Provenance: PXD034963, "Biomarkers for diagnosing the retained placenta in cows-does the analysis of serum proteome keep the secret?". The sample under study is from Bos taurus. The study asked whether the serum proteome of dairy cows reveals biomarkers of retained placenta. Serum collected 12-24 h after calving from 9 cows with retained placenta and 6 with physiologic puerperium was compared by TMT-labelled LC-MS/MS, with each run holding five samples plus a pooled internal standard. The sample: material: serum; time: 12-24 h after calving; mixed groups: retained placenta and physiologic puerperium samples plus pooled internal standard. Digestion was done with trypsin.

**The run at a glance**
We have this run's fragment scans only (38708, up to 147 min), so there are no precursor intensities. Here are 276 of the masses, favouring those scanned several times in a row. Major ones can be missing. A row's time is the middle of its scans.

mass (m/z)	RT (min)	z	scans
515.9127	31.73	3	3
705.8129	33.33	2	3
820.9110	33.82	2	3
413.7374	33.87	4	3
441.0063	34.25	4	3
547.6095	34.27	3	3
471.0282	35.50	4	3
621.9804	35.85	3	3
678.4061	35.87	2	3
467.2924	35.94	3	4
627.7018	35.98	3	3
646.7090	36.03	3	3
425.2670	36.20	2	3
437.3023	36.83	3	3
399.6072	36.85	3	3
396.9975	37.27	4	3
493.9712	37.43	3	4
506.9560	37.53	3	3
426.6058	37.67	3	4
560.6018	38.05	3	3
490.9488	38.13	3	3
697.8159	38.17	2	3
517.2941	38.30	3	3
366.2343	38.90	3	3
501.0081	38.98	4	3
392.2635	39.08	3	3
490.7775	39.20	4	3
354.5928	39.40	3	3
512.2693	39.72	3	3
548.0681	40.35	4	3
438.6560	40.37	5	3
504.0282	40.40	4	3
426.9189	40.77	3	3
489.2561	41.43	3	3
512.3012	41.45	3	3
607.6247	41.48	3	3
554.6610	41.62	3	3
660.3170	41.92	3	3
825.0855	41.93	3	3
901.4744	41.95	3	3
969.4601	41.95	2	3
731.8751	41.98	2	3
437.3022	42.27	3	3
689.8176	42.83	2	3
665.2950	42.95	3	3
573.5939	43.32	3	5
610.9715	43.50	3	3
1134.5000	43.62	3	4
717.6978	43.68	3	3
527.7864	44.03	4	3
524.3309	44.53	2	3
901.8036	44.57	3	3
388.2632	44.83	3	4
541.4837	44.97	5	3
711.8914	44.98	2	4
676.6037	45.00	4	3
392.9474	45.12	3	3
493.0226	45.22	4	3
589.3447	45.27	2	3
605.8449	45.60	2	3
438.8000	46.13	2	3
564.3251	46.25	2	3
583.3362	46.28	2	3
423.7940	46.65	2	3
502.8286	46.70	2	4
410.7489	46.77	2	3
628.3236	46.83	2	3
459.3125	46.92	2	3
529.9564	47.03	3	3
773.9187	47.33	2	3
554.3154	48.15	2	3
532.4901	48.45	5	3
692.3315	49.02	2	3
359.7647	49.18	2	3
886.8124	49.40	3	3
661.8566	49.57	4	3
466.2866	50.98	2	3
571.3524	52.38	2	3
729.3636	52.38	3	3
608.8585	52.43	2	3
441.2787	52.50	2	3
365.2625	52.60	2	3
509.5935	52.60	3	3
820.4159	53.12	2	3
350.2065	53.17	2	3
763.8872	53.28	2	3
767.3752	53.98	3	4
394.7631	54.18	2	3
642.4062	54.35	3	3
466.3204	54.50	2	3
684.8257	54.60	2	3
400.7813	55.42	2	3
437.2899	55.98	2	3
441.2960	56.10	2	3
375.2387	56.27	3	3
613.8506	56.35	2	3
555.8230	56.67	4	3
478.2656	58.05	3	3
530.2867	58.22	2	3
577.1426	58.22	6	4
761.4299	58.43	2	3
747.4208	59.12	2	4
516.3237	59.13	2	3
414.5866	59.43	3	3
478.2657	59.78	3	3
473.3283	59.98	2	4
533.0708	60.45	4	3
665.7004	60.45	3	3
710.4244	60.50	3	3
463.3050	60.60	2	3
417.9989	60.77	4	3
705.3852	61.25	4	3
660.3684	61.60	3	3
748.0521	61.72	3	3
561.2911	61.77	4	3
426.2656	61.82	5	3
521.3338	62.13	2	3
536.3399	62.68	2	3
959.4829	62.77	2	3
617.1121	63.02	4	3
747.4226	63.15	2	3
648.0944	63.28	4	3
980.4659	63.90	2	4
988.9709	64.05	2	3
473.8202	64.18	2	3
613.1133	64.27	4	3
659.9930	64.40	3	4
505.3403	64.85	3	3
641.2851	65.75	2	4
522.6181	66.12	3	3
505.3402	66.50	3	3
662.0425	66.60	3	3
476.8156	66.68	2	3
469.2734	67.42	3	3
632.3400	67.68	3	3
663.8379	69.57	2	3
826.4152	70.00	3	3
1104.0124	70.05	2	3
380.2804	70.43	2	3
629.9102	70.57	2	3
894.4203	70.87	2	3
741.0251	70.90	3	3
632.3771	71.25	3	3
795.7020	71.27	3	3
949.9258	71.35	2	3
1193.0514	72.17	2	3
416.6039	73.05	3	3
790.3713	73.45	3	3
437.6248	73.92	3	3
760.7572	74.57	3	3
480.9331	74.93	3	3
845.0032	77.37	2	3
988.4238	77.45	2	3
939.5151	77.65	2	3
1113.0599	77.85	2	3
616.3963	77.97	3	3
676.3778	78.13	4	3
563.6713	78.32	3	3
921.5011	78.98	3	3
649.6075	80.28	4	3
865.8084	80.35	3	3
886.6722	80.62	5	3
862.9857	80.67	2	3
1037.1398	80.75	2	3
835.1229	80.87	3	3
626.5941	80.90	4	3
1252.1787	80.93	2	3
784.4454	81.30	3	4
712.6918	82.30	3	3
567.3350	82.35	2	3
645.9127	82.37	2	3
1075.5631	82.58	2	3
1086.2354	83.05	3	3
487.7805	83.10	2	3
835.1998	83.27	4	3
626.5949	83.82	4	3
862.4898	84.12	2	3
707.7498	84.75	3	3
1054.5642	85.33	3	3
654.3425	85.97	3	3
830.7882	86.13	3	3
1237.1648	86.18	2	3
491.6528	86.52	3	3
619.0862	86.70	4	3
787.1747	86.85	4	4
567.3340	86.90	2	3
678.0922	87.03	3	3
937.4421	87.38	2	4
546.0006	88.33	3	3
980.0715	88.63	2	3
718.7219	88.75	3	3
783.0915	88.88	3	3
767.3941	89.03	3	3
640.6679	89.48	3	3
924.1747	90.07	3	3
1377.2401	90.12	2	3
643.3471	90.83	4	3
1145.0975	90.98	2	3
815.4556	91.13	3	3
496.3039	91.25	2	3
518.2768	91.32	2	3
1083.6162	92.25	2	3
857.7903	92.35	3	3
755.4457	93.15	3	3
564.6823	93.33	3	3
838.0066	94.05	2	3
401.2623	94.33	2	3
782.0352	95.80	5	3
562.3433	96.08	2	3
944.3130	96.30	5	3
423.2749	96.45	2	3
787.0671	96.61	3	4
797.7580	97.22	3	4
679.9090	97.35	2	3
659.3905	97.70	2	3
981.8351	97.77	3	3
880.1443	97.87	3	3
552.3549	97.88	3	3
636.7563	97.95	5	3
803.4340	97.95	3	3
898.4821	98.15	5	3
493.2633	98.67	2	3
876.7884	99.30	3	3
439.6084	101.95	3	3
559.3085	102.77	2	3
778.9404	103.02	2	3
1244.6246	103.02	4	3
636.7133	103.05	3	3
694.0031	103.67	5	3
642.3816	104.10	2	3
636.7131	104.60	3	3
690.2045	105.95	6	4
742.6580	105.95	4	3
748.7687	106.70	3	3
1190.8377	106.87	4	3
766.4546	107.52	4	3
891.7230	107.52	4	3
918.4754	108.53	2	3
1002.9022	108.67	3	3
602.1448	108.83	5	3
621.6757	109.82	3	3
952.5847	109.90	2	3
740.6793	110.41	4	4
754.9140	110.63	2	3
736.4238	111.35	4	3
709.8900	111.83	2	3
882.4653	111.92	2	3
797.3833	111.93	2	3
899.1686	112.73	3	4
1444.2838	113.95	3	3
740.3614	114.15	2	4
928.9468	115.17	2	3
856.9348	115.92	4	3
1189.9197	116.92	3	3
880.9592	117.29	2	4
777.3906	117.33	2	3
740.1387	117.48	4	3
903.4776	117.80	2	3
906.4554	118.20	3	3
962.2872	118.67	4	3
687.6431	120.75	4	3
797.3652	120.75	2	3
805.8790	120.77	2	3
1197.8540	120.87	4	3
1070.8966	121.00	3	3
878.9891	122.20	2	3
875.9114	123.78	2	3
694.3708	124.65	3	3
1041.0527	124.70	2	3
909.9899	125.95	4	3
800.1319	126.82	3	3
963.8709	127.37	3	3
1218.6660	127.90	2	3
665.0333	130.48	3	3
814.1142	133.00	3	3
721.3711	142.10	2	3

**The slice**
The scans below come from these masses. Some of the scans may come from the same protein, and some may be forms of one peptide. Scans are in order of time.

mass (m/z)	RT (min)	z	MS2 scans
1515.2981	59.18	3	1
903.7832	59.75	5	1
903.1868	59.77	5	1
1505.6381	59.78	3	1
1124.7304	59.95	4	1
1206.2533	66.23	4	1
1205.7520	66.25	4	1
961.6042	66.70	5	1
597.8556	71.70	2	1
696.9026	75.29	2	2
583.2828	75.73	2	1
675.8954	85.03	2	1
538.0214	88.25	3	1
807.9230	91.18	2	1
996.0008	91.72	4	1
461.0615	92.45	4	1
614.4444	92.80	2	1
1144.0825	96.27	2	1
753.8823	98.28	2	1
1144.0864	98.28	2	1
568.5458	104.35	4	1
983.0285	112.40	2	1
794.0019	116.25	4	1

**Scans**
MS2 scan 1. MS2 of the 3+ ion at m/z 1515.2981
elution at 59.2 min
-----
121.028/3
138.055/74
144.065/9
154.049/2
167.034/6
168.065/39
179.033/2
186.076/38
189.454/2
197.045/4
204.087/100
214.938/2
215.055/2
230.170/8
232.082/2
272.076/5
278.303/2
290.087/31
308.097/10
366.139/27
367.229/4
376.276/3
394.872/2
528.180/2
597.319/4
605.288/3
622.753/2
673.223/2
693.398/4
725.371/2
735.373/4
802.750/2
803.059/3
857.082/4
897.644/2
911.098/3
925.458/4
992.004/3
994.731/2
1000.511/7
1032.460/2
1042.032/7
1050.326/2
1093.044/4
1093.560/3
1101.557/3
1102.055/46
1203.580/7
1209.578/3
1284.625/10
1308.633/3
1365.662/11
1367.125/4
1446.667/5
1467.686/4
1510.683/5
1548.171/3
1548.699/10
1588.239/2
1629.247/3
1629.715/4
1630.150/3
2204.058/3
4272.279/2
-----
Leading candidate: [TMT6plex]-HTEQAEFHVSDN[Glycan:HexNAc4Hex5NeuGc3]K[TMT6plex], probability 90%
Protein: Serpin A3-1 (SERPINA3-1, Q9TTE1) (or a close relative)
Interpreted peaks: 376.276: y1, 367.229: b1, 597.319: b3, 725.371: b4, 925.458: b6, 1209.578: b8, 605.288: b8++, 1308.633: b9, 1510.683: b11, 138.055: HexNAc fragment oxonium, 144.065: HexNAc fragment oxonium, 168.065: HexNAc-2H2O oxonium, 186.076: HexNAc-H2O oxonium, 204.087: HexNAc oxonium, 290.087: NeuGc-H2O oxonium, 308.097: NeuGc oxonium, 366.139: HexHexNAc oxonium, 1000.511: Y0++, 1102.055: Y1++, 1203.580: Y2++, 1284.625: Y3++, 1365.662: Y4++, 1446.667: Y5++, 230.170: cleaved tag

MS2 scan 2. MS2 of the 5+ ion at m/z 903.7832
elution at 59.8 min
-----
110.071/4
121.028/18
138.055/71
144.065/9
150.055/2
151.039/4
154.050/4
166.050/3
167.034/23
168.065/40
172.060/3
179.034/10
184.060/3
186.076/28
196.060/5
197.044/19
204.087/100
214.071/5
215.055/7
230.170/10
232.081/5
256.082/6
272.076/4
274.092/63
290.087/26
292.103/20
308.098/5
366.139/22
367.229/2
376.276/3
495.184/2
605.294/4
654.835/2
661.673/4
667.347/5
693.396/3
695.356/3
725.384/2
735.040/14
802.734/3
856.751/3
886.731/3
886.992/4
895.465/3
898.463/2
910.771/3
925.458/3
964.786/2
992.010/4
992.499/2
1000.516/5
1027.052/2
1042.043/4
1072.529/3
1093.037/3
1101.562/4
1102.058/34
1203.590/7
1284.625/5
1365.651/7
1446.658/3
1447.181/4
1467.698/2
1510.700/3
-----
Leading candidate: [TMT6plex]-HTEQAEFHVSDNK[TMT6plex] plus an N-glycan near 2515 Da; its composition is open, probability 90%
Protein: Serpin A3-1 (SERPINA3-1, Q9TTE1) (or a close relative)
Interpreted peaks: 376.276: y1, 367.229: b1, 725.384: b4, 925.458: b6, 1072.529: b7, 605.294: b8++, 654.835: b9++, 1510.700: b11, 138.055: HexNAc fragment oxonium, 144.065: HexNAc fragment oxonium, 168.065: HexNAc-2H2O oxonium, 186.076: HexNAc-H2O oxonium, 204.087: HexNAc oxonium, 366.139: HexHexNAc oxonium, 667.347: Y0+++, 735.040: Y1+++, 802.734: Y2+++, 856.751: Y3+++, 910.771: Y4+++, 964.786: Y5+++, 1000.516: Y0++, 1102.058: Y1++, 1203.590: Y2++, 1284.625: Y3++, 1365.651: Y4++, 1446.658: Y5++, 110.071: immonium H, 230.170: cleaved tag

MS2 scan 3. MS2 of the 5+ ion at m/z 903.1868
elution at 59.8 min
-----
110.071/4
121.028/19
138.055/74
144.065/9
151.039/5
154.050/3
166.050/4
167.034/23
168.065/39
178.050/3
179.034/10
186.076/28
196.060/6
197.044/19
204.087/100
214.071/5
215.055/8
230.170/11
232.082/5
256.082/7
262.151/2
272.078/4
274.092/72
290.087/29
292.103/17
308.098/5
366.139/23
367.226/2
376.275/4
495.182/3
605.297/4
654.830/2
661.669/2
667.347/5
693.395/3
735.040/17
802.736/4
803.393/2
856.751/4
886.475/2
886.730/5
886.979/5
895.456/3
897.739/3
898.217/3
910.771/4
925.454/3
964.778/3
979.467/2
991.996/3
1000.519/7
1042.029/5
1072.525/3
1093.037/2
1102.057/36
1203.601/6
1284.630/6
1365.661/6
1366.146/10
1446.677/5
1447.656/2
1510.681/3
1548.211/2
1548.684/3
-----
Leading candidate: [TMT6plex]-HTEQAEFHVSDN[Glycan:HexNAc4Hex5NeuAc2NeuGc1]K[TMT6plex], probability 90%
Protein: Serpin A3-1 (SERPINA3-1, Q9TTE1) (or a close relative)
Interpreted peaks: 376.275: y1, 367.226: b1, 925.454: b6, 1072.525: b7, 605.297: b8++, 654.830: b9++, 138.055: HexNAc fragment oxonium, 144.065: HexNAc fragment oxonium, 168.065: HexNAc-2H2O oxonium, 186.076: HexNAc-H2O oxonium, 204.087: HexNAc oxonium, 274.092: NeuAc-H2O oxonium, 290.087: NeuGc-H2O oxonium, 292.103: NeuAc oxonium, 308.098: NeuGc oxonium, 366.139: HexHexNAc oxonium, 667.347: Y0+++, 735.040: Y1+++, 802.736: Y2+++, 856.751: Y3+++, 910.771: Y4+++, 964.778: Y5+++, 1000.519: Y0++, 1102.057: Y1++, 1203.601: Y2++, 1284.630: Y3++, 1446.677: Y5++, 110.071: immonium H, 230.170: cleaved tag

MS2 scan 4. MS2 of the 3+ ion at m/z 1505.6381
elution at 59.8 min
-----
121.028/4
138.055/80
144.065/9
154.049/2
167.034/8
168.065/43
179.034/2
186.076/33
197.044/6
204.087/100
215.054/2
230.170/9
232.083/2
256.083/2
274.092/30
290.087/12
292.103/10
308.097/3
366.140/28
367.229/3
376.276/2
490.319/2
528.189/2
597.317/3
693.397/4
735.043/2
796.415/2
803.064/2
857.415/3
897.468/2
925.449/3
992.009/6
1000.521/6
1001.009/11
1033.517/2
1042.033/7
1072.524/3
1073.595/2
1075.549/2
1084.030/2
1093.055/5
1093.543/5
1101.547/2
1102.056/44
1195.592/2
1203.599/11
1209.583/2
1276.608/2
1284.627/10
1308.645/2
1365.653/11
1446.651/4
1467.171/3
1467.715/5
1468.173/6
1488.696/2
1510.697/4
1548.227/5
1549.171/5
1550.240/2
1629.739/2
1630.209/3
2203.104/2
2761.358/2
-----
Leading candidate: [TMT6plex]-HTEQAEFHVSDNK[TMT6plex] carrying about 2515 Da of N-glycan of unsettled composition, probability 90%
Protein: Serpin A3-1 (SERPINA3-1, Q9TTE1) (or a close relative)
Interpreted peaks: 376.276: y1, 490.319: y2, 367.229: b1, 597.317: b3, 796.415: b5, 925.449: b6, 1072.524: b7, 1209.583: b8, 1308.645: b9, 1510.697: b11, 138.055: HexNAc fragment oxonium, 144.065: HexNAc fragment oxonium, 168.065: HexNAc-2H2O oxonium, 186.076: HexNAc-H2O oxonium, 204.087: HexNAc oxonium, 366.140: HexHexNAc oxonium, 528.189: Hex2HexNAc oxonium, 735.043: Y1+++, 1000.521: Y0++, 1102.056: Y1++, 1203.599: Y2++, 1284.627: Y3++, 1365.653: Y4++, 2203.104: Y1, 230.170: cleaved tag

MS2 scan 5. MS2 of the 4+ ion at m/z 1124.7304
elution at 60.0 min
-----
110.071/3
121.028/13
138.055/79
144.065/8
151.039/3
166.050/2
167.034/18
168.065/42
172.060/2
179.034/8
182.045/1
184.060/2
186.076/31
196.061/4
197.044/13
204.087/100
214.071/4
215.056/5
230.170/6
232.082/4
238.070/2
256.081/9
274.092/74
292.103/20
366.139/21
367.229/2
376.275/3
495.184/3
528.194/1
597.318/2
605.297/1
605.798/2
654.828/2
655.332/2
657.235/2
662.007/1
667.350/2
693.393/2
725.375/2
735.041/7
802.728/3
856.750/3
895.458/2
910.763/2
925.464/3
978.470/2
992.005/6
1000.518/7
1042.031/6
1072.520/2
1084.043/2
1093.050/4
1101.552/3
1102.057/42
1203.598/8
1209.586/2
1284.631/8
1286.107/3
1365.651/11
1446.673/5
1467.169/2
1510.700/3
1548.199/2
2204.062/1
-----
Leading candidate: [TMT6plex]-HTEQAEFHVSDN[Glycan:HexNAc4Hex5NeuAc3]K[TMT6plex], probability 90%
Protein: Serpin A3-1 (SERPINA3-1, Q9TTE1) (or a close relative)
Interpreted peaks: 376.275: y1, 367.229: b1, 597.318: b3, 725.375: b4, 925.464: b6, 1072.520: b7, 1209.586: b8, 605.297: b8++, 654.828: b9++, 1510.700: b11, 138.055: HexNAc fragment oxonium, 144.065: HexNAc fragment oxonium, 168.065: HexNAc-2H2O oxonium, 186.076: HexNAc-H2O oxonium, 204.087: HexNAc oxonium, 274.092: NeuAc-H2O oxonium, 292.103: NeuAc oxonium, 366.139: HexHexNAc oxonium, 528.194: Hex2HexNAc oxonium, 657.235: HexHexNAcNeuAc oxonium, 667.350: Y0+++, 735.041: Y1+++, 802.728: Y2+++, 856.750: Y3+++, 910.763: Y4+++, 1000.518: Y0++, 1102.057: Y1++, 1203.598: Y2++, 1284.631: Y3++, 1365.651: Y4++, 1446.673: Y5++, 110.071: immonium H, 230.170: cleaved tag, 605.798: b8++ iso1, 655.332: b9++ iso1

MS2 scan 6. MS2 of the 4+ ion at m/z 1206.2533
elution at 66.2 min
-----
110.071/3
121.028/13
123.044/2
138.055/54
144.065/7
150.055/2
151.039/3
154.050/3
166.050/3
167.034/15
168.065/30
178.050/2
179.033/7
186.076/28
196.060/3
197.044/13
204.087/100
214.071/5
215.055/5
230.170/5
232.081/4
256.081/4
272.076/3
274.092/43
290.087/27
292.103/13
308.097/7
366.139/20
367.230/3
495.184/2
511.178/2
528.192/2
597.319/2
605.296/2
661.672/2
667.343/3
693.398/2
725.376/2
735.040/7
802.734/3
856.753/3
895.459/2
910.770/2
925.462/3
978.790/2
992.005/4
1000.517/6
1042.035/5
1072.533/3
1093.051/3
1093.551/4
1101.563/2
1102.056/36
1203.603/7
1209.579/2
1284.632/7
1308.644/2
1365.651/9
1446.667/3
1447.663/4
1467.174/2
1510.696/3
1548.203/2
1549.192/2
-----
Leading candidate: [TMT6plex]-HTEQAEFHVSDNK[TMT6plex] carrying about 2822 Da of N-glycan of unsettled composition, probability 90%
Protein: Serpin A3-1 (SERPINA3-1, Q9TTE1) (or a close relative)
Interpreted peaks: 367.230: b1, 597.319: b3, 725.376: b4, 925.462: b6, 1072.533: b7, 1209.579: b8, 605.296: b8++, 1308.644: b9, 1510.696: b11, 138.055: HexNAc fragment oxonium, 144.065: HexNAc fragment oxonium, 168.065: HexNAc-2H2O oxonium, 186.076: HexNAc-H2O oxonium, 204.087: HexNAc oxonium, 290.087: NeuGc-H2O oxonium, 308.097: NeuGc oxonium, 366.139: HexHexNAc oxonium, 528.192: Hex2HexNAc oxonium, 667.343: Y0+++, 735.040: Y1+++, 802.734: Y2+++, 856.753: Y3+++, 910.770: Y4+++, 1000.517: Y0++, 1102.056: Y1++, 1203.603: Y2++, 1284.632: Y3++, 1365.651: Y4++, 1446.667: Y5++, 110.071: immonium H, 230.170: cleaved tag

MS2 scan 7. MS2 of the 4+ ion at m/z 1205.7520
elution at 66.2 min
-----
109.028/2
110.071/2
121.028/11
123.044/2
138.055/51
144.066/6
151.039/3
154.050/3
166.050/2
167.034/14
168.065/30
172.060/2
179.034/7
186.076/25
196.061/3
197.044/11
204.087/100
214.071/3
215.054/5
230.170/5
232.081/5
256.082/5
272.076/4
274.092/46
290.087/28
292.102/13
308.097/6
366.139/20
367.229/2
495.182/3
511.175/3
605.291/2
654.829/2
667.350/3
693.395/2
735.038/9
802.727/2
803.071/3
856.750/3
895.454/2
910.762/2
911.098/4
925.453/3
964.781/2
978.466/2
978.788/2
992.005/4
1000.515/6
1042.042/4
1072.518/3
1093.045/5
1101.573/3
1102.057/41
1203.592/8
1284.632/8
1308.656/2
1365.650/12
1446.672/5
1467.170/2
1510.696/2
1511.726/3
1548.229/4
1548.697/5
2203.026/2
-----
Leading candidate: [TMT6plex]-HTEQAEFHVSDNK[TMT6plex] carrying about 2820 Da of N-glycan of unsettled composition, probability 90%
Protein: Serpin A3-1 (SERPINA3-1, Q9TTE1) (or a close relative)
Interpreted peaks: 367.229: b1, 925.453: b6, 1072.518: b7, 605.291: b8++, 1308.656: b9, 654.829: b9++, 1510.696: b11, 138.055: HexNAc fragment oxonium, 144.066: HexNAc fragment oxonium, 168.065: HexNAc-2H2O oxonium, 186.076: HexNAc-H2O oxonium, 204.087: HexNAc oxonium, 274.092: NeuAc-H2O oxonium, 292.102: NeuAc oxonium, 366.139: HexHexNAc oxonium, 667.350: Y0+++, 735.038: Y1+++, 802.727: Y2+++, 856.750: Y3+++, 910.762: Y4+++, 964.781: Y5+++, 1000.515: Y0++, 1102.057: Y1++, 1203.592: Y2++, 1284.632: Y3++, 1365.650: Y4++, 1446.672: Y5++, 110.071: immonium H, 230.170: cleaved tag, 911.098: Y4+++ iso1

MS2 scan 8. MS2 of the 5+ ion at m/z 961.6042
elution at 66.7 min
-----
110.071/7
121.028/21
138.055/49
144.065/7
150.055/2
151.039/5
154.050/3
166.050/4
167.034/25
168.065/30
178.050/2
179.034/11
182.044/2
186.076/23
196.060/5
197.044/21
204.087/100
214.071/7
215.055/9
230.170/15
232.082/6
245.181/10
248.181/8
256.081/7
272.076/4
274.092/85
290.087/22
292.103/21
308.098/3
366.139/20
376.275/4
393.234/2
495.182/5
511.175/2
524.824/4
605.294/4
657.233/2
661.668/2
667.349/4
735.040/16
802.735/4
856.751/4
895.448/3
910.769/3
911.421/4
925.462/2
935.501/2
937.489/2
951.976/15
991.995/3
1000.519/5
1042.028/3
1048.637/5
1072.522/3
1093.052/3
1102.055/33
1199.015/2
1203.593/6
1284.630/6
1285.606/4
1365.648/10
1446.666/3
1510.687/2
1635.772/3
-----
Leading candidate: [TMT6plex]-HTEQAEFHVSDNK[TMT6plex] carrying about 2804 Da of N-glycan of unsettled composition, probability 90%
Protein: Serpin A3-1 (SERPINA3-1, Q9TTE1) (or a close relative)
Interpreted peaks: 376.275: y1, 925.462: b6, 1072.522: b7, 605.294: b8++, 138.055: HexNAc fragment oxonium, 144.065: HexNAc fragment oxonium, 168.065: HexNAc-2H2O oxonium, 186.076: HexNAc-H2O oxonium, 204.087: HexNAc oxonium, 274.092: NeuAc-H2O oxonium, 292.103: NeuAc oxonium, 366.139: HexHexNAc oxonium, 657.233: HexHexNAcNeuAc oxonium, 667.349: Y0+++, 735.040: Y1+++, 802.735: Y2+++, 856.751: Y3+++, 910.769: Y4+++, 1000.519: Y0++, 1102.055: Y1++, 1203.593: Y2++, 1365.648: Y4++, 1446.666: Y5++, 110.071: immonium H, 230.170: cleaved tag

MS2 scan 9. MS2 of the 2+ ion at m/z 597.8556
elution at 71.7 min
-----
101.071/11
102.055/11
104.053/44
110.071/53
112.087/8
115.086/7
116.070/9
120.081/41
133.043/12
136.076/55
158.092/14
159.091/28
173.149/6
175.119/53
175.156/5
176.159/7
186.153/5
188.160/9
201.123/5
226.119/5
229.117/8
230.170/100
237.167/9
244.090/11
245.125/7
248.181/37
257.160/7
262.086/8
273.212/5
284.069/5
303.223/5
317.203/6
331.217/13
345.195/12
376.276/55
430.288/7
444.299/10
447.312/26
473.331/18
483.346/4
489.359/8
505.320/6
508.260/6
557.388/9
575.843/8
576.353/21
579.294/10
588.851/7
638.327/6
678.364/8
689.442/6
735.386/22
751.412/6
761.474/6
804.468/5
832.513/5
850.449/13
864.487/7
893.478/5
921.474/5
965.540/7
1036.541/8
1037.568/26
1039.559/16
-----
Leading candidate: not identified

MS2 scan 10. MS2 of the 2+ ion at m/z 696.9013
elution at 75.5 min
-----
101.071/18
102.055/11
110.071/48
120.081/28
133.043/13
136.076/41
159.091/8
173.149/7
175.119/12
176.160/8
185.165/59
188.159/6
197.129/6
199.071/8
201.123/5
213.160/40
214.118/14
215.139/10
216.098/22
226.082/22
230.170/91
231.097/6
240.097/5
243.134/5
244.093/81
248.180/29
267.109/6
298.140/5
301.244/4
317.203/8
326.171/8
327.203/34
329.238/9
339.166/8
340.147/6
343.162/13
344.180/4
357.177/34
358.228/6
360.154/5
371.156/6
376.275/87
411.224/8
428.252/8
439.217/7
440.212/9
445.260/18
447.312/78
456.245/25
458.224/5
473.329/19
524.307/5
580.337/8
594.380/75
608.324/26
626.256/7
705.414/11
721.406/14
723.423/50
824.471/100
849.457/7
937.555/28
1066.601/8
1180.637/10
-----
Leading candidate: no confident match

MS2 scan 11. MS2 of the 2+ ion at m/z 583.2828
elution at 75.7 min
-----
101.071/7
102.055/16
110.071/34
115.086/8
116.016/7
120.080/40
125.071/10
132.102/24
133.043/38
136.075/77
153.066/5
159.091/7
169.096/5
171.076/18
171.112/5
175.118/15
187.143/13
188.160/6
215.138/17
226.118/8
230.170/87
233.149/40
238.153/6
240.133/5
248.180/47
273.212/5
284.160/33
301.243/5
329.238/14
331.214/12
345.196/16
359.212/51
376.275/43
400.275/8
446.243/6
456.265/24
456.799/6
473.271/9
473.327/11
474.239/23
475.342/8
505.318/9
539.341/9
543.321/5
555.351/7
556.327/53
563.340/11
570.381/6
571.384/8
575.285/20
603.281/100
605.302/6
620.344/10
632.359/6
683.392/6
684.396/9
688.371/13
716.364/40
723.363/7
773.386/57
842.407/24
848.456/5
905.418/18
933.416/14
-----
Leading candidate: [TMT6plex]-DEELGC[Carbamidomethyl]TL, probability 99%
Protein: Serpin A3-1 (SERPINA3-1, Q9TTE1) (or a close relative)
Interpreted peaks: 132.102: y1, 233.149: y2, 345.196: b1, 474.239: b2, 603.281: b3, 716.364: b4, 773.386: b5, 933.416: b6, 215.138: y2-H2O, 446.243: a2, 575.285: a3, 688.371: a4, 905.418: a6, 102.055: immonium E, 133.043: immonium C(cam), 230.170: cleaved tag

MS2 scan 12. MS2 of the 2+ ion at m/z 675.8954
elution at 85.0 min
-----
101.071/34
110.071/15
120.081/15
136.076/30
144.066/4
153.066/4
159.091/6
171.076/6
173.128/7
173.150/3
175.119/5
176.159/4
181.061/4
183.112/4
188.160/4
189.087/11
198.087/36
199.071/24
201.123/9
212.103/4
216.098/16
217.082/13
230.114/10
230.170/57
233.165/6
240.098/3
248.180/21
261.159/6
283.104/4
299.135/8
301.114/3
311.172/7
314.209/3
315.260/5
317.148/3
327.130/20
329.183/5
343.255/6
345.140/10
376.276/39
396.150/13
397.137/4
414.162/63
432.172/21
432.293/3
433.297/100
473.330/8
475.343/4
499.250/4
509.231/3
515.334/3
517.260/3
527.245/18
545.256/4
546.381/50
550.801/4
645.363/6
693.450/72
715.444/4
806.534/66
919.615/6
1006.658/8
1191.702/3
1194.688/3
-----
Leading candidate: DTQSIIFLGK[TMT6plex], probability 99%
Protein: Serpin A3-1 (SERPINA3-1, Q9TTE1) (or a close relative)
Interpreted peaks: 376.276: y1, 433.297: y2, 546.381: y3, 693.450: y4, 806.534: y5, 919.615: y6, 1006.658: y7, 217.082: b2, 345.140: b3, 432.172: b4, 545.256: b5, 199.071: b2-H2O, 327.130: b3-H2O, 414.162: b4-H2O, 527.245: b5-H2O, 189.087: a2, 317.148: a3, 517.260: a5, 173.128: int(SI-CO), 183.112: int(SI-H2O), 198.087: int(QS-H2O), 201.123: int(SI), 212.103: int(TQ-H2O), 216.098: int(QS), 230.114: int(TQ), 233.165: int(IF-CO), 261.159: int(IF), 311.172: int(QSI-H2O), 314.209: int(SII), 329.183: int(QSI), 101.071: immonium Q, 120.081: immonium F, 230.170: cleaved tag

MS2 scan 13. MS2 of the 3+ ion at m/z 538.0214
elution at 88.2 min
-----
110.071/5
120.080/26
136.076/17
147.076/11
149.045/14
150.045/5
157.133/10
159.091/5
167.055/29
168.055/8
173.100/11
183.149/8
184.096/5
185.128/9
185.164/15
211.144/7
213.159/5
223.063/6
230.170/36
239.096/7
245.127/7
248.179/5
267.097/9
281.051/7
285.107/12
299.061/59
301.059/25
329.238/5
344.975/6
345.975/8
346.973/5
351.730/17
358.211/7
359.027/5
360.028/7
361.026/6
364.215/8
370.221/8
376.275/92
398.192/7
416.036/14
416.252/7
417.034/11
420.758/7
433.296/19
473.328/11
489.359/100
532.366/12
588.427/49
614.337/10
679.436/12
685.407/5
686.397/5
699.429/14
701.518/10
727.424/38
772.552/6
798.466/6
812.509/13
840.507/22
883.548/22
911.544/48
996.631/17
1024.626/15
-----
Leading candidate: VNRPFLIAIVLK[TMT6plex], probability 99%
Protein: Serpin A3-1 (SERPINA3-1, Q9TTE1)
Interpreted peaks: 376.275: y1, 489.359: y2, 588.427: y3, 701.518: y4, 772.552: y5, 370.221: b3, 614.337: b5, 727.424: b6, 364.215: b6++, 840.507: b7, 420.758: b7++, 911.544: b8, 1024.626: b9, 699.429: a6, 812.509: a7, 883.548: a8, 996.631: a9, 157.133: int(IA-CO), 185.128: int(IA), 185.164: int(IV-CO), 213.159: int(IV), 245.127: int(PF), 358.211: int(PFL), 120.080: immonium F, 230.170: cleaved tag

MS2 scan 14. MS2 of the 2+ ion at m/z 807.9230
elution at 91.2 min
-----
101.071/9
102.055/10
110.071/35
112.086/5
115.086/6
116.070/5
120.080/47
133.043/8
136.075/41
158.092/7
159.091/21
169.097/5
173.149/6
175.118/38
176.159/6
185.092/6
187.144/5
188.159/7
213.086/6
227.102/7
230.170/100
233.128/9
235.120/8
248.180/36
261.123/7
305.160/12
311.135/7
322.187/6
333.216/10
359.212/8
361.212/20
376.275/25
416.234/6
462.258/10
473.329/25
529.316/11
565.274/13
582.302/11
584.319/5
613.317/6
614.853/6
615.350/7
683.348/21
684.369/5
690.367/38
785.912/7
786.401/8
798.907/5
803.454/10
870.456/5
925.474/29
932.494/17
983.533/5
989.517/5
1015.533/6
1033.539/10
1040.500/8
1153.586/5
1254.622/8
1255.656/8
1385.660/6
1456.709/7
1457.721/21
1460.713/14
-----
Leading candidate: [TMT6plex]-MTLDLETPYFR, probability 99%
Protein: Serpin A3-1 (SERPINA3-1, Q9TTE1) (or a close relative)
Interpreted peaks: 175.118: y1, 322.187: y2, 582.302: y4, 683.348: y5, 925.474: y7, 1040.500: y8, 1153.586: y9, 1254.622: y10, 361.212: b1, 462.258: b2, 690.367: b4, 803.454: b5, 932.494: b6, 1033.539: b7, 158.092: y1-NH3, 305.160: y2-NH3, 565.274: y4-NH3, 1015.533: b7-H2O, 333.216: a1, 233.128: int(PY-CO), 261.123: int(PY), 311.135: int(YF), 102.055: immonium E, 112.086: immonium R-NH3, 120.080: immonium F, 136.075: immonium Y, 230.170: cleaved tag

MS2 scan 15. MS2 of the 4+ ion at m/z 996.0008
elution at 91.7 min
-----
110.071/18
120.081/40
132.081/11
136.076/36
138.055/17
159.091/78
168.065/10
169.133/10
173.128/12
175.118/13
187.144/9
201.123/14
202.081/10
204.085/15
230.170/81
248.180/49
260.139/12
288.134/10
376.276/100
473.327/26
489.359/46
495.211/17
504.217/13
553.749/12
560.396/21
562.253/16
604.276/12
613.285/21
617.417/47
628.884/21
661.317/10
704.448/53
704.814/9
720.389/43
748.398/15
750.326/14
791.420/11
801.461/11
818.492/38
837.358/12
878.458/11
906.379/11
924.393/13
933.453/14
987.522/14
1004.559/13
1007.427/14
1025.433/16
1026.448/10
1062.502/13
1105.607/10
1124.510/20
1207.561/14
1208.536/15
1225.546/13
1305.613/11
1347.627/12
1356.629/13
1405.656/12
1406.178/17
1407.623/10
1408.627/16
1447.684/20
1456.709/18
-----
Leading candidate: no reliable match

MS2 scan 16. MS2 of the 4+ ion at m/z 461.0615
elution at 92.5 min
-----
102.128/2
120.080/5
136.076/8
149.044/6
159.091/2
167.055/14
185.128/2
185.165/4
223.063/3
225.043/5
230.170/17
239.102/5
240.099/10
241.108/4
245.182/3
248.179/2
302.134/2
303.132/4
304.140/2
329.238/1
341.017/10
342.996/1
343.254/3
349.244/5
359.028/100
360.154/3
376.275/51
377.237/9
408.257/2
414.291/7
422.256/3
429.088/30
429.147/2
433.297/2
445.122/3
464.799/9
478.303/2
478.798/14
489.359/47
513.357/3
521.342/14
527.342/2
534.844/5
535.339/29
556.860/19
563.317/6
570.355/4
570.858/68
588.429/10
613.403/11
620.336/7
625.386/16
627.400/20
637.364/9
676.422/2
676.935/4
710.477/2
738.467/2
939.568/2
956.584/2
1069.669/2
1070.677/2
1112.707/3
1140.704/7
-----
Compared with scan 13, this peptide measures about 229.17 Da heavier. The peaks in common include scan 13's y1, y2 and y3. Moved by the same mass, divided by the ion's charge: that scan's b6 to 956.584, b6++ to 478.798, b7 to 1069.669, b7++ to 535.339, b8 to 1140.704.
Leading candidate: [TMT6plex]-VNRPFLIAIVLK[TMT6plex], probability 90%
Protein: Serpin A3-1 (SERPINA3-1, Q9TTE1)
Interpreted peaks: 376.275: y1, 489.359: y2, 245.182: y2++, 588.429: y3, 329.238: b1, 422.256: b5++, 956.584: b6, 478.798: b6++, 1069.669: b7, 535.339: b7++, 1140.704: b8, 570.858: b8++, 627.400: b9++, 676.935: b10++, 613.403: y9-NH3++, 939.568: b6-NH3, 1112.707: a8, 185.128: int(IA), 120.080: immonium F, 230.170: cleaved tag, 1070.677: b7 iso1

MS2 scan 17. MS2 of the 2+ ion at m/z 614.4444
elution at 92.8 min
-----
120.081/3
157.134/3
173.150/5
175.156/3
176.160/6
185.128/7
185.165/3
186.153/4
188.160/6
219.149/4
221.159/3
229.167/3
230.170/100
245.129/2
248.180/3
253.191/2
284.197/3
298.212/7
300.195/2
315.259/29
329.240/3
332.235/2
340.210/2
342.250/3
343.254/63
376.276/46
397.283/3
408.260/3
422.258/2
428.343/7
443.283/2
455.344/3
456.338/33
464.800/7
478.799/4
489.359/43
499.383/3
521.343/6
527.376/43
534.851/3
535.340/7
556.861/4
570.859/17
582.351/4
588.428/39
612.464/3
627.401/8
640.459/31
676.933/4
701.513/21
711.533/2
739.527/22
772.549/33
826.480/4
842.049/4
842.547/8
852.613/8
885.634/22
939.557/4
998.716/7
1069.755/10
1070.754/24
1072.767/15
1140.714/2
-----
Relative to scan 13, the neutral mass is about 384.17 Da lighter. Shared peaks include that scan's y1, y2, y3, y4 and y5. Shifted by that mass: scan 13's b6 to 343.254 (b1 here), b7 to 456.338 (b2 here), b8 to 527.376 (b3 here), b9 to 640.459 (b4 here).
Leading candidate: [TMT6plex]-LIAIVLK[TMT6plex], probability 99%
Protein: Serpin A3-1 (SERPINA3-1, Q9TTE1) (or a close relative)
Interpreted peaks: 376.276: y1, 489.359: y2, 588.428: y3, 701.513: y4, 772.549: y5, 885.634: y6, 343.254: b1, 456.338: b2, 527.376: b3, 640.459: b4, 739.527: b5, 852.613: b6, 315.259: a1, 428.343: a2, 499.383: a3, 612.464: a4, 711.533: a5, 157.134: int(IA-CO), 185.128: int(IA), 284.197: int(AIV), 298.212: int(IAI), 397.283: int(IAIV), 230.170: cleaved tag

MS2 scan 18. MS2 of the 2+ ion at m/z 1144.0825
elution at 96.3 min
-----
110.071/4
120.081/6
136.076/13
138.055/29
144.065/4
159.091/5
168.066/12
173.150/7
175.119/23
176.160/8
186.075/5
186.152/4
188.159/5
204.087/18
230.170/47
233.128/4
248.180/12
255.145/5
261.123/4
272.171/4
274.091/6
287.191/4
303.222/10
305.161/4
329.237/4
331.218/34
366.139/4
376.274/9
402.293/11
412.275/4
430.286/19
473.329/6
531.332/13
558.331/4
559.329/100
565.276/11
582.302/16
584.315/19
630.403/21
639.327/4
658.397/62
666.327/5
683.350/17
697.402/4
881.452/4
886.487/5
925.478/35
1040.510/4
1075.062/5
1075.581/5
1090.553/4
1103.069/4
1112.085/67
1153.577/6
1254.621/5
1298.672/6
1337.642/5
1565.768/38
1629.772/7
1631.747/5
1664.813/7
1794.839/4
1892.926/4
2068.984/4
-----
Against scan 14, this peptide measures about 672.32 Da heavier. Recurring here: that scan's y1, y4, y5, y7 and y8.
Leading candidate: [TMT6plex]-TVEVPMM[Oxidation]TLDLETPYFR, probability 95%; [TMT6plex]-TVEVPM[Oxidation]MTLDLETPYFR, probability 5%
Protein: Serpin A3-1 (SERPINA3-1, Q9TTE1) (or a close relative)
Interpreted peaks (best match): 175.119: y1, 582.302: y4, 683.350: y5, 925.478: y7, 1040.510: y8, 1629.772: y13, 331.218: b1, 430.286: b2, 559.329: b3, 658.397: b4, 886.487: b6, 305.161: y2-NH3, 565.276: y4-NH3, 666.327: y5-NH3, 1565.768: y13-CH4SO, 412.275: b2-H2O, 303.222: a1, 402.293: a2, 531.332: a3, 630.403: a4, 1112.085: precursor-CH4SO++, 233.128: int(PY-CO), 261.123: int(PY), 120.081: immonium F, 136.076: immonium Y, 230.170: cleaved tag

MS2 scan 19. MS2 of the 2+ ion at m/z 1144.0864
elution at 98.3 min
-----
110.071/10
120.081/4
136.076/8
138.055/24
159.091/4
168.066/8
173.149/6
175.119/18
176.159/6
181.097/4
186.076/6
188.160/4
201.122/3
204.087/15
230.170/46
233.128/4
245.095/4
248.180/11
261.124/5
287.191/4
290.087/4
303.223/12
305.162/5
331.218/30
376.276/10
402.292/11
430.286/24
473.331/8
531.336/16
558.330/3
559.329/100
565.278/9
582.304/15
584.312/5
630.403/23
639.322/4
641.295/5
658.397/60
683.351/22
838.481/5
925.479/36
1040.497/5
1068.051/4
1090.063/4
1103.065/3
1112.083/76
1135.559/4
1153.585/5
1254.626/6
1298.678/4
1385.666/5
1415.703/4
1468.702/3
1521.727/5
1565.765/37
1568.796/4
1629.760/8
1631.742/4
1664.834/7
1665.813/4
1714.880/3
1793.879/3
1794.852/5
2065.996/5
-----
The same precursor as scan 18, but 2 min later. A modification may sit on another residue here, which would move the fragments between the two sites. The peaks in common include scan 18's b3, b4, y1, y4, y5, y7, y8 and y13.
Leading candidate: [TMT6plex]-TVEVPM[Oxidation]MTLDLETPYFR, probability 90%; [TMT6plex]-TVEVPMM[Oxidation]TLDLETPYFR, probability 10%
Protein: Serpin A3-1 (SERPINA3-1, Q9TTE1) (or a close relative)
Interpreted peaks (best match): 175.119: y1, 582.304: y4, 683.351: y5, 925.479: y7, 1040.497: y8, 1153.585: y9, 1254.626: y10, 1385.666: y11, 1629.760: y13, 331.218: b1, 430.286: b2, 559.329: b3, 658.397: b4, 305.162: y2-NH3, 565.278: y4-NH3, 1565.765: y13-CH4SO, 1664.834: y14-CH4SO, 1793.879: y15-CH4SO, 838.481: b6-CH4SO, 1298.678: b10-CH4SO, 303.223: a1, 402.292: a2, 531.336: a3, 630.403: a4, 1112.083: precursor-CH4SO++, 1135.559: precursor-NH3++, 233.128: int(PY-CO), 245.095: int(PM[Oxidation]), 261.124: int(PY), 120.081: immonium F, 136.076: immonium Y, 230.170: cleaved tag

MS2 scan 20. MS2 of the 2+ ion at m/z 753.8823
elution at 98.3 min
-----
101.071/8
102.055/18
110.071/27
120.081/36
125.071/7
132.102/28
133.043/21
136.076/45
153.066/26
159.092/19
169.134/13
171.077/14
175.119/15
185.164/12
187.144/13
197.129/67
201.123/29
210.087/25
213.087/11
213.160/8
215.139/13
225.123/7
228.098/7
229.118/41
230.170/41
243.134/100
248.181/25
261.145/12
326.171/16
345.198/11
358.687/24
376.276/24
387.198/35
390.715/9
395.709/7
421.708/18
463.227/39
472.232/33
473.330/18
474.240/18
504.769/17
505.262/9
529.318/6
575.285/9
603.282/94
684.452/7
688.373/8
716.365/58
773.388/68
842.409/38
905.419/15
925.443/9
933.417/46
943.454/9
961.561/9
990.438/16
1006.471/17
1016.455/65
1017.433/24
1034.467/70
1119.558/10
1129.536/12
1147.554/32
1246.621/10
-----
Relative to scan 11, the neutral mass is about 341.20 Da heavier. The peaks in common include that scan's b1, b2, b3, b4, b5, b6 and y1.
Leading candidate: [TMT6plex]-DEELGC[Carbamidomethyl]TLVEL, probability 99%
Protein: Serpin A3-1 (SERPINA3-1, Q9TTE1) (or a close relative)
Interpreted peaks: 132.102: y1, 261.145: y2, 345.198: b1, 474.240: b2, 603.282: b3, 716.365: b4, 773.388: b5, 933.417: b6, 1034.467: b7, 1147.554: b8, 1246.621: b9, 243.134: y2-H2O, 1016.455: b7-H2O, 1129.536: b8-H2O, 575.285: a3, 688.373: a4, 905.419: a6, 1006.471: a7, 1119.558: a8, 102.055: immonium E, 133.043: immonium C(cam), 230.170: cleaved tag

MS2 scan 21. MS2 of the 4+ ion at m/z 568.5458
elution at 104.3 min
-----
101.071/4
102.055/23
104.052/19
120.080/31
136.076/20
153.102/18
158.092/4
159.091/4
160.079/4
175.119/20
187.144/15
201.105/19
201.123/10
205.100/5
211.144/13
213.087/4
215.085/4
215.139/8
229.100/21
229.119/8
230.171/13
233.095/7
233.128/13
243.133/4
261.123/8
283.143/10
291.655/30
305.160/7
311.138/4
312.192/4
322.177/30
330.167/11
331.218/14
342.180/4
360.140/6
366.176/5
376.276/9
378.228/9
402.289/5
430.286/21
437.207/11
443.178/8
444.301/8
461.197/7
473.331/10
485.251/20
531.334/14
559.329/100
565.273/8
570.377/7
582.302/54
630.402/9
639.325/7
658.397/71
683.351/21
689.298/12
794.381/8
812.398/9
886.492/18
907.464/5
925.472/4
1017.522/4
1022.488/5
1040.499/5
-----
Relative to scan 18, the neutral mass is about 16.00 Da lighter. Recurring here: that scan's b3, b4, b6, y1, y4, y5, y7 and y8.
Leading candidate: [TMT6plex]-TVEVPMMTLDLETPYFR, probability 99%
Protein: Serpin A3-1 (SERPINA3-1, Q9TTE1) (or a close relative)
Interpreted peaks: 175.119: y1, 485.251: y3, 243.133: y3++, 582.302: y4, 291.655: y4++, 683.351: y5, 342.180: y5++, 812.398: y6, 925.472: y7, 1040.499: y8, 331.218: b1, 430.286: b2, 559.329: b3, 658.397: b4, 886.492: b6, 1017.522: b7, 158.092: y1-NH3, 305.160: y2-NH3, 565.273: y4-NH3, 283.143: y4-NH3++, 794.381: y6-H2O, 907.464: y7-H2O, 1022.488: y8-H2O, 402.289: a2, 531.334: a3, 630.402: a4, 187.144: int(TL-CO), 201.105: int(PM-CO), 201.123: int(VE-CO), 205.100: int(MT-CO), 215.085: int(MT-H2O), 215.139: int(TL), 229.100: int(PM), 229.119: int(VE), 233.095: int(MT), 233.128: int(PY-CO), 261.123: int(PY), 311.138: int(YF), 330.167: int(TLD), 360.140: int(PMM), 689.298: int(PMMTLD), 102.055: immonium E, 104.052: immonium M, 120.080: immonium F, 136.076: immonium Y, 230.171: cleaved tag

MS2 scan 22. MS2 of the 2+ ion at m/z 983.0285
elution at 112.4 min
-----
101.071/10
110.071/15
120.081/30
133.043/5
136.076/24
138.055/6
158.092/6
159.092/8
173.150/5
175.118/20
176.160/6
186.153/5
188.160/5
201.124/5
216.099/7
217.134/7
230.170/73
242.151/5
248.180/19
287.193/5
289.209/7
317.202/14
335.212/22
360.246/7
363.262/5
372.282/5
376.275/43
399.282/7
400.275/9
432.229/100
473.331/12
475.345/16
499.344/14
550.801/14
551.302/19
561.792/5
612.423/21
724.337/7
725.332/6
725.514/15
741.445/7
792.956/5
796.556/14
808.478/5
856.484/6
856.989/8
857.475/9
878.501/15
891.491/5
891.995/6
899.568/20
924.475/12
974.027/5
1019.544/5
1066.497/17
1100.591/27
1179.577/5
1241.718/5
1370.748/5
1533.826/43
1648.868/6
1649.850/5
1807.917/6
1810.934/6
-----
Leading candidate: [TMT6plex]-SN[Deamidated]YELNDILSQLGIR, probability 99%
Protein: Serpin A3-1 (SERPINA3-1, Q9TTE1) (or a close relative)
Interpreted peaks: 175.118: y1, 899.568: y8, 1241.718: y11, 1370.748: y12, 1533.826: y13, 1648.868: y14, 317.202: b1, 432.229: b2, 724.337: b4, 1066.497: b7, 1179.577: b8, 158.092: y1-NH3, 289.209: a1, 974.027: precursor-H2O++, 101.071: immonium Q, 136.076: immonium Y, 230.170: cleaved tag

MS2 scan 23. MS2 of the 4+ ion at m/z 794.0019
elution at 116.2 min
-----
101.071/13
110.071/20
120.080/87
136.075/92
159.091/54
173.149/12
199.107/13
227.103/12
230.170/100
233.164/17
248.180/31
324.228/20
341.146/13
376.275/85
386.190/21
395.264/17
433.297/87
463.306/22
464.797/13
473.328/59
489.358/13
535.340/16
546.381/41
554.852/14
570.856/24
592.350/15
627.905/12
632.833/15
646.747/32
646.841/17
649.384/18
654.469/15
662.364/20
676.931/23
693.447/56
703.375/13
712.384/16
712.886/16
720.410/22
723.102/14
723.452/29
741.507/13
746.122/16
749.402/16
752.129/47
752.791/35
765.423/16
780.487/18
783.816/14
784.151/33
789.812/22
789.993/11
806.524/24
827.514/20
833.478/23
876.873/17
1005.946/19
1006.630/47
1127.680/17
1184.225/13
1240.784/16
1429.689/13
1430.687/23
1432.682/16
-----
Relative to scan 16, this peptide measures about 1331.76 Da heavier. Shared peaks include scan 16's b7++, b8++, b10++ and y1.
Leading candidate: [TMT6plex]-VNRPFLIAIVLK[TMT6plex]DTQSIIFLGK[TMT6plex], probability 99%
Protein: Serpin A3-1 (SERPINA3-1, Q9TTE1)
Interpreted peaks: 376.275: y1, 433.297: y2, 546.381: y3, 693.447: y4, 806.524: y5, 535.340: b7++, 570.856: b8++, 676.931: b10++, 646.747: b13+++, 1127.680: b16++, 752.129: b16+++, 1184.225: b17++, 789.812: b17+++, 1240.784: b18++, 827.514: b18+++, 101.071: immonium Q, 120.080: immonium F, 230.170: cleaved tag

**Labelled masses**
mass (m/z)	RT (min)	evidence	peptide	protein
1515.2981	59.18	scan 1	[TMT6plex]-HTEQAEFHVSDN[Glycan:HexNAc4Hex5NeuGc3]K[TMT6plex]	SERPINA3-1 (or a close relative)
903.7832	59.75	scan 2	[TMT6plex]-HTEQAEFHVSDNK[TMT6plex], glycosylated (about 2515 Da of glycan, composition uncertain)	SERPINA3-1 (or a close relative)
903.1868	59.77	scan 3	[TMT6plex]-HTEQAEFHVSDN[Glycan:HexNAc4Hex5NeuAc2NeuGc1]K[TMT6plex]	SERPINA3-1 (or a close relative)
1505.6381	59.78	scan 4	[TMT6plex]-HTEQAEFHVSDNK[TMT6plex] with an N-glycan of about 2515 Da, composition not settled	SERPINA3-1 (or a close relative)
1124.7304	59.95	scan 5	[TMT6plex]-HTEQAEFHVSDN[Glycan:HexNAc4Hex5NeuAc3]K[TMT6plex]	SERPINA3-1 (or a close relative)
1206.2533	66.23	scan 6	[TMT6plex]-HTEQAEFHVSDNK[TMT6plex] plus an N-glycan near 2822 Da; its composition is open	SERPINA3-1 (or a close relative)
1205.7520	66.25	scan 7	[TMT6plex]-HTEQAEFHVSDNK[TMT6plex] carrying about 2820 Da of N-glycan of unsettled composition	SERPINA3-1 (or a close relative)
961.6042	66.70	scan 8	[TMT6plex]-HTEQAEFHVSDNK[TMT6plex] with an N-glycan of about 2804 Da, composition not settled	SERPINA3-1 (or a close relative)
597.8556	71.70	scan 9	not assigned	-
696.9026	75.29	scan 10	not assigned	-
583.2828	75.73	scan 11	[TMT6plex]-DEELGC[Carbamidomethyl]TL	SERPINA3-1 (or a close relative)
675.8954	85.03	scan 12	DTQSIIFLGK[TMT6plex]	SERPINA3-1 (or a close relative)
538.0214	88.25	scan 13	VNRPFLIAIVLK[TMT6plex]	SERPINA3-1
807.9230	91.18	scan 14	[TMT6plex]-MTLDLETPYFR	SERPINA3-1 (or a close relative)
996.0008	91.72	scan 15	not assigned	-
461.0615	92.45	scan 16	[TMT6plex]-VNRPFLIAIVLK[TMT6plex]	SERPINA3-1
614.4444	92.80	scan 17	[TMT6plex]-LIAIVLK[TMT6plex]	SERPINA3-1 (or a close relative)
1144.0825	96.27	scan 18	[TMT6plex]-TVEVPMM[Oxidation]TLDLETPYFR (site uncertain)	SERPINA3-1 (or a close relative)
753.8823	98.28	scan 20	[TMT6plex]-DEELGC[Carbamidomethyl]TLVEL	SERPINA3-1 (or a close relative)
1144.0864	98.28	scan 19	[TMT6plex]-TVEVPM[Oxidation]MTLDLETPYFR (site uncertain)	SERPINA3-1 (or a close relative)
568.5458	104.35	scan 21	[TMT6plex]-TVEVPMMTLDLETPYFR	SERPINA3-1 (or a close relative)
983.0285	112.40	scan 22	[TMT6plex]-SN[Deamidated]YELNDILSQLGIR	SERPINA3-1 (or a close relative)
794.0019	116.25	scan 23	[TMT6plex]-VNRPFLIAIVLK[TMT6plex]DTQSIIFLGK[TMT6plex]	SERPINA3-1

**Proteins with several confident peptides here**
- Scans 1, 2, 3, 4, 5, 6, 7, 8, 11, 12, 13, 14, 16, 17, 18, 19, 20, 21, 22 and 23: 10 peptides of Serpin A3-1 (SERPINA3-1, Q9TTE1). These scans cover residues 219-259, 313-327 and 383-404 of its 411 residues. 8 of the peptides could also come from a close relative.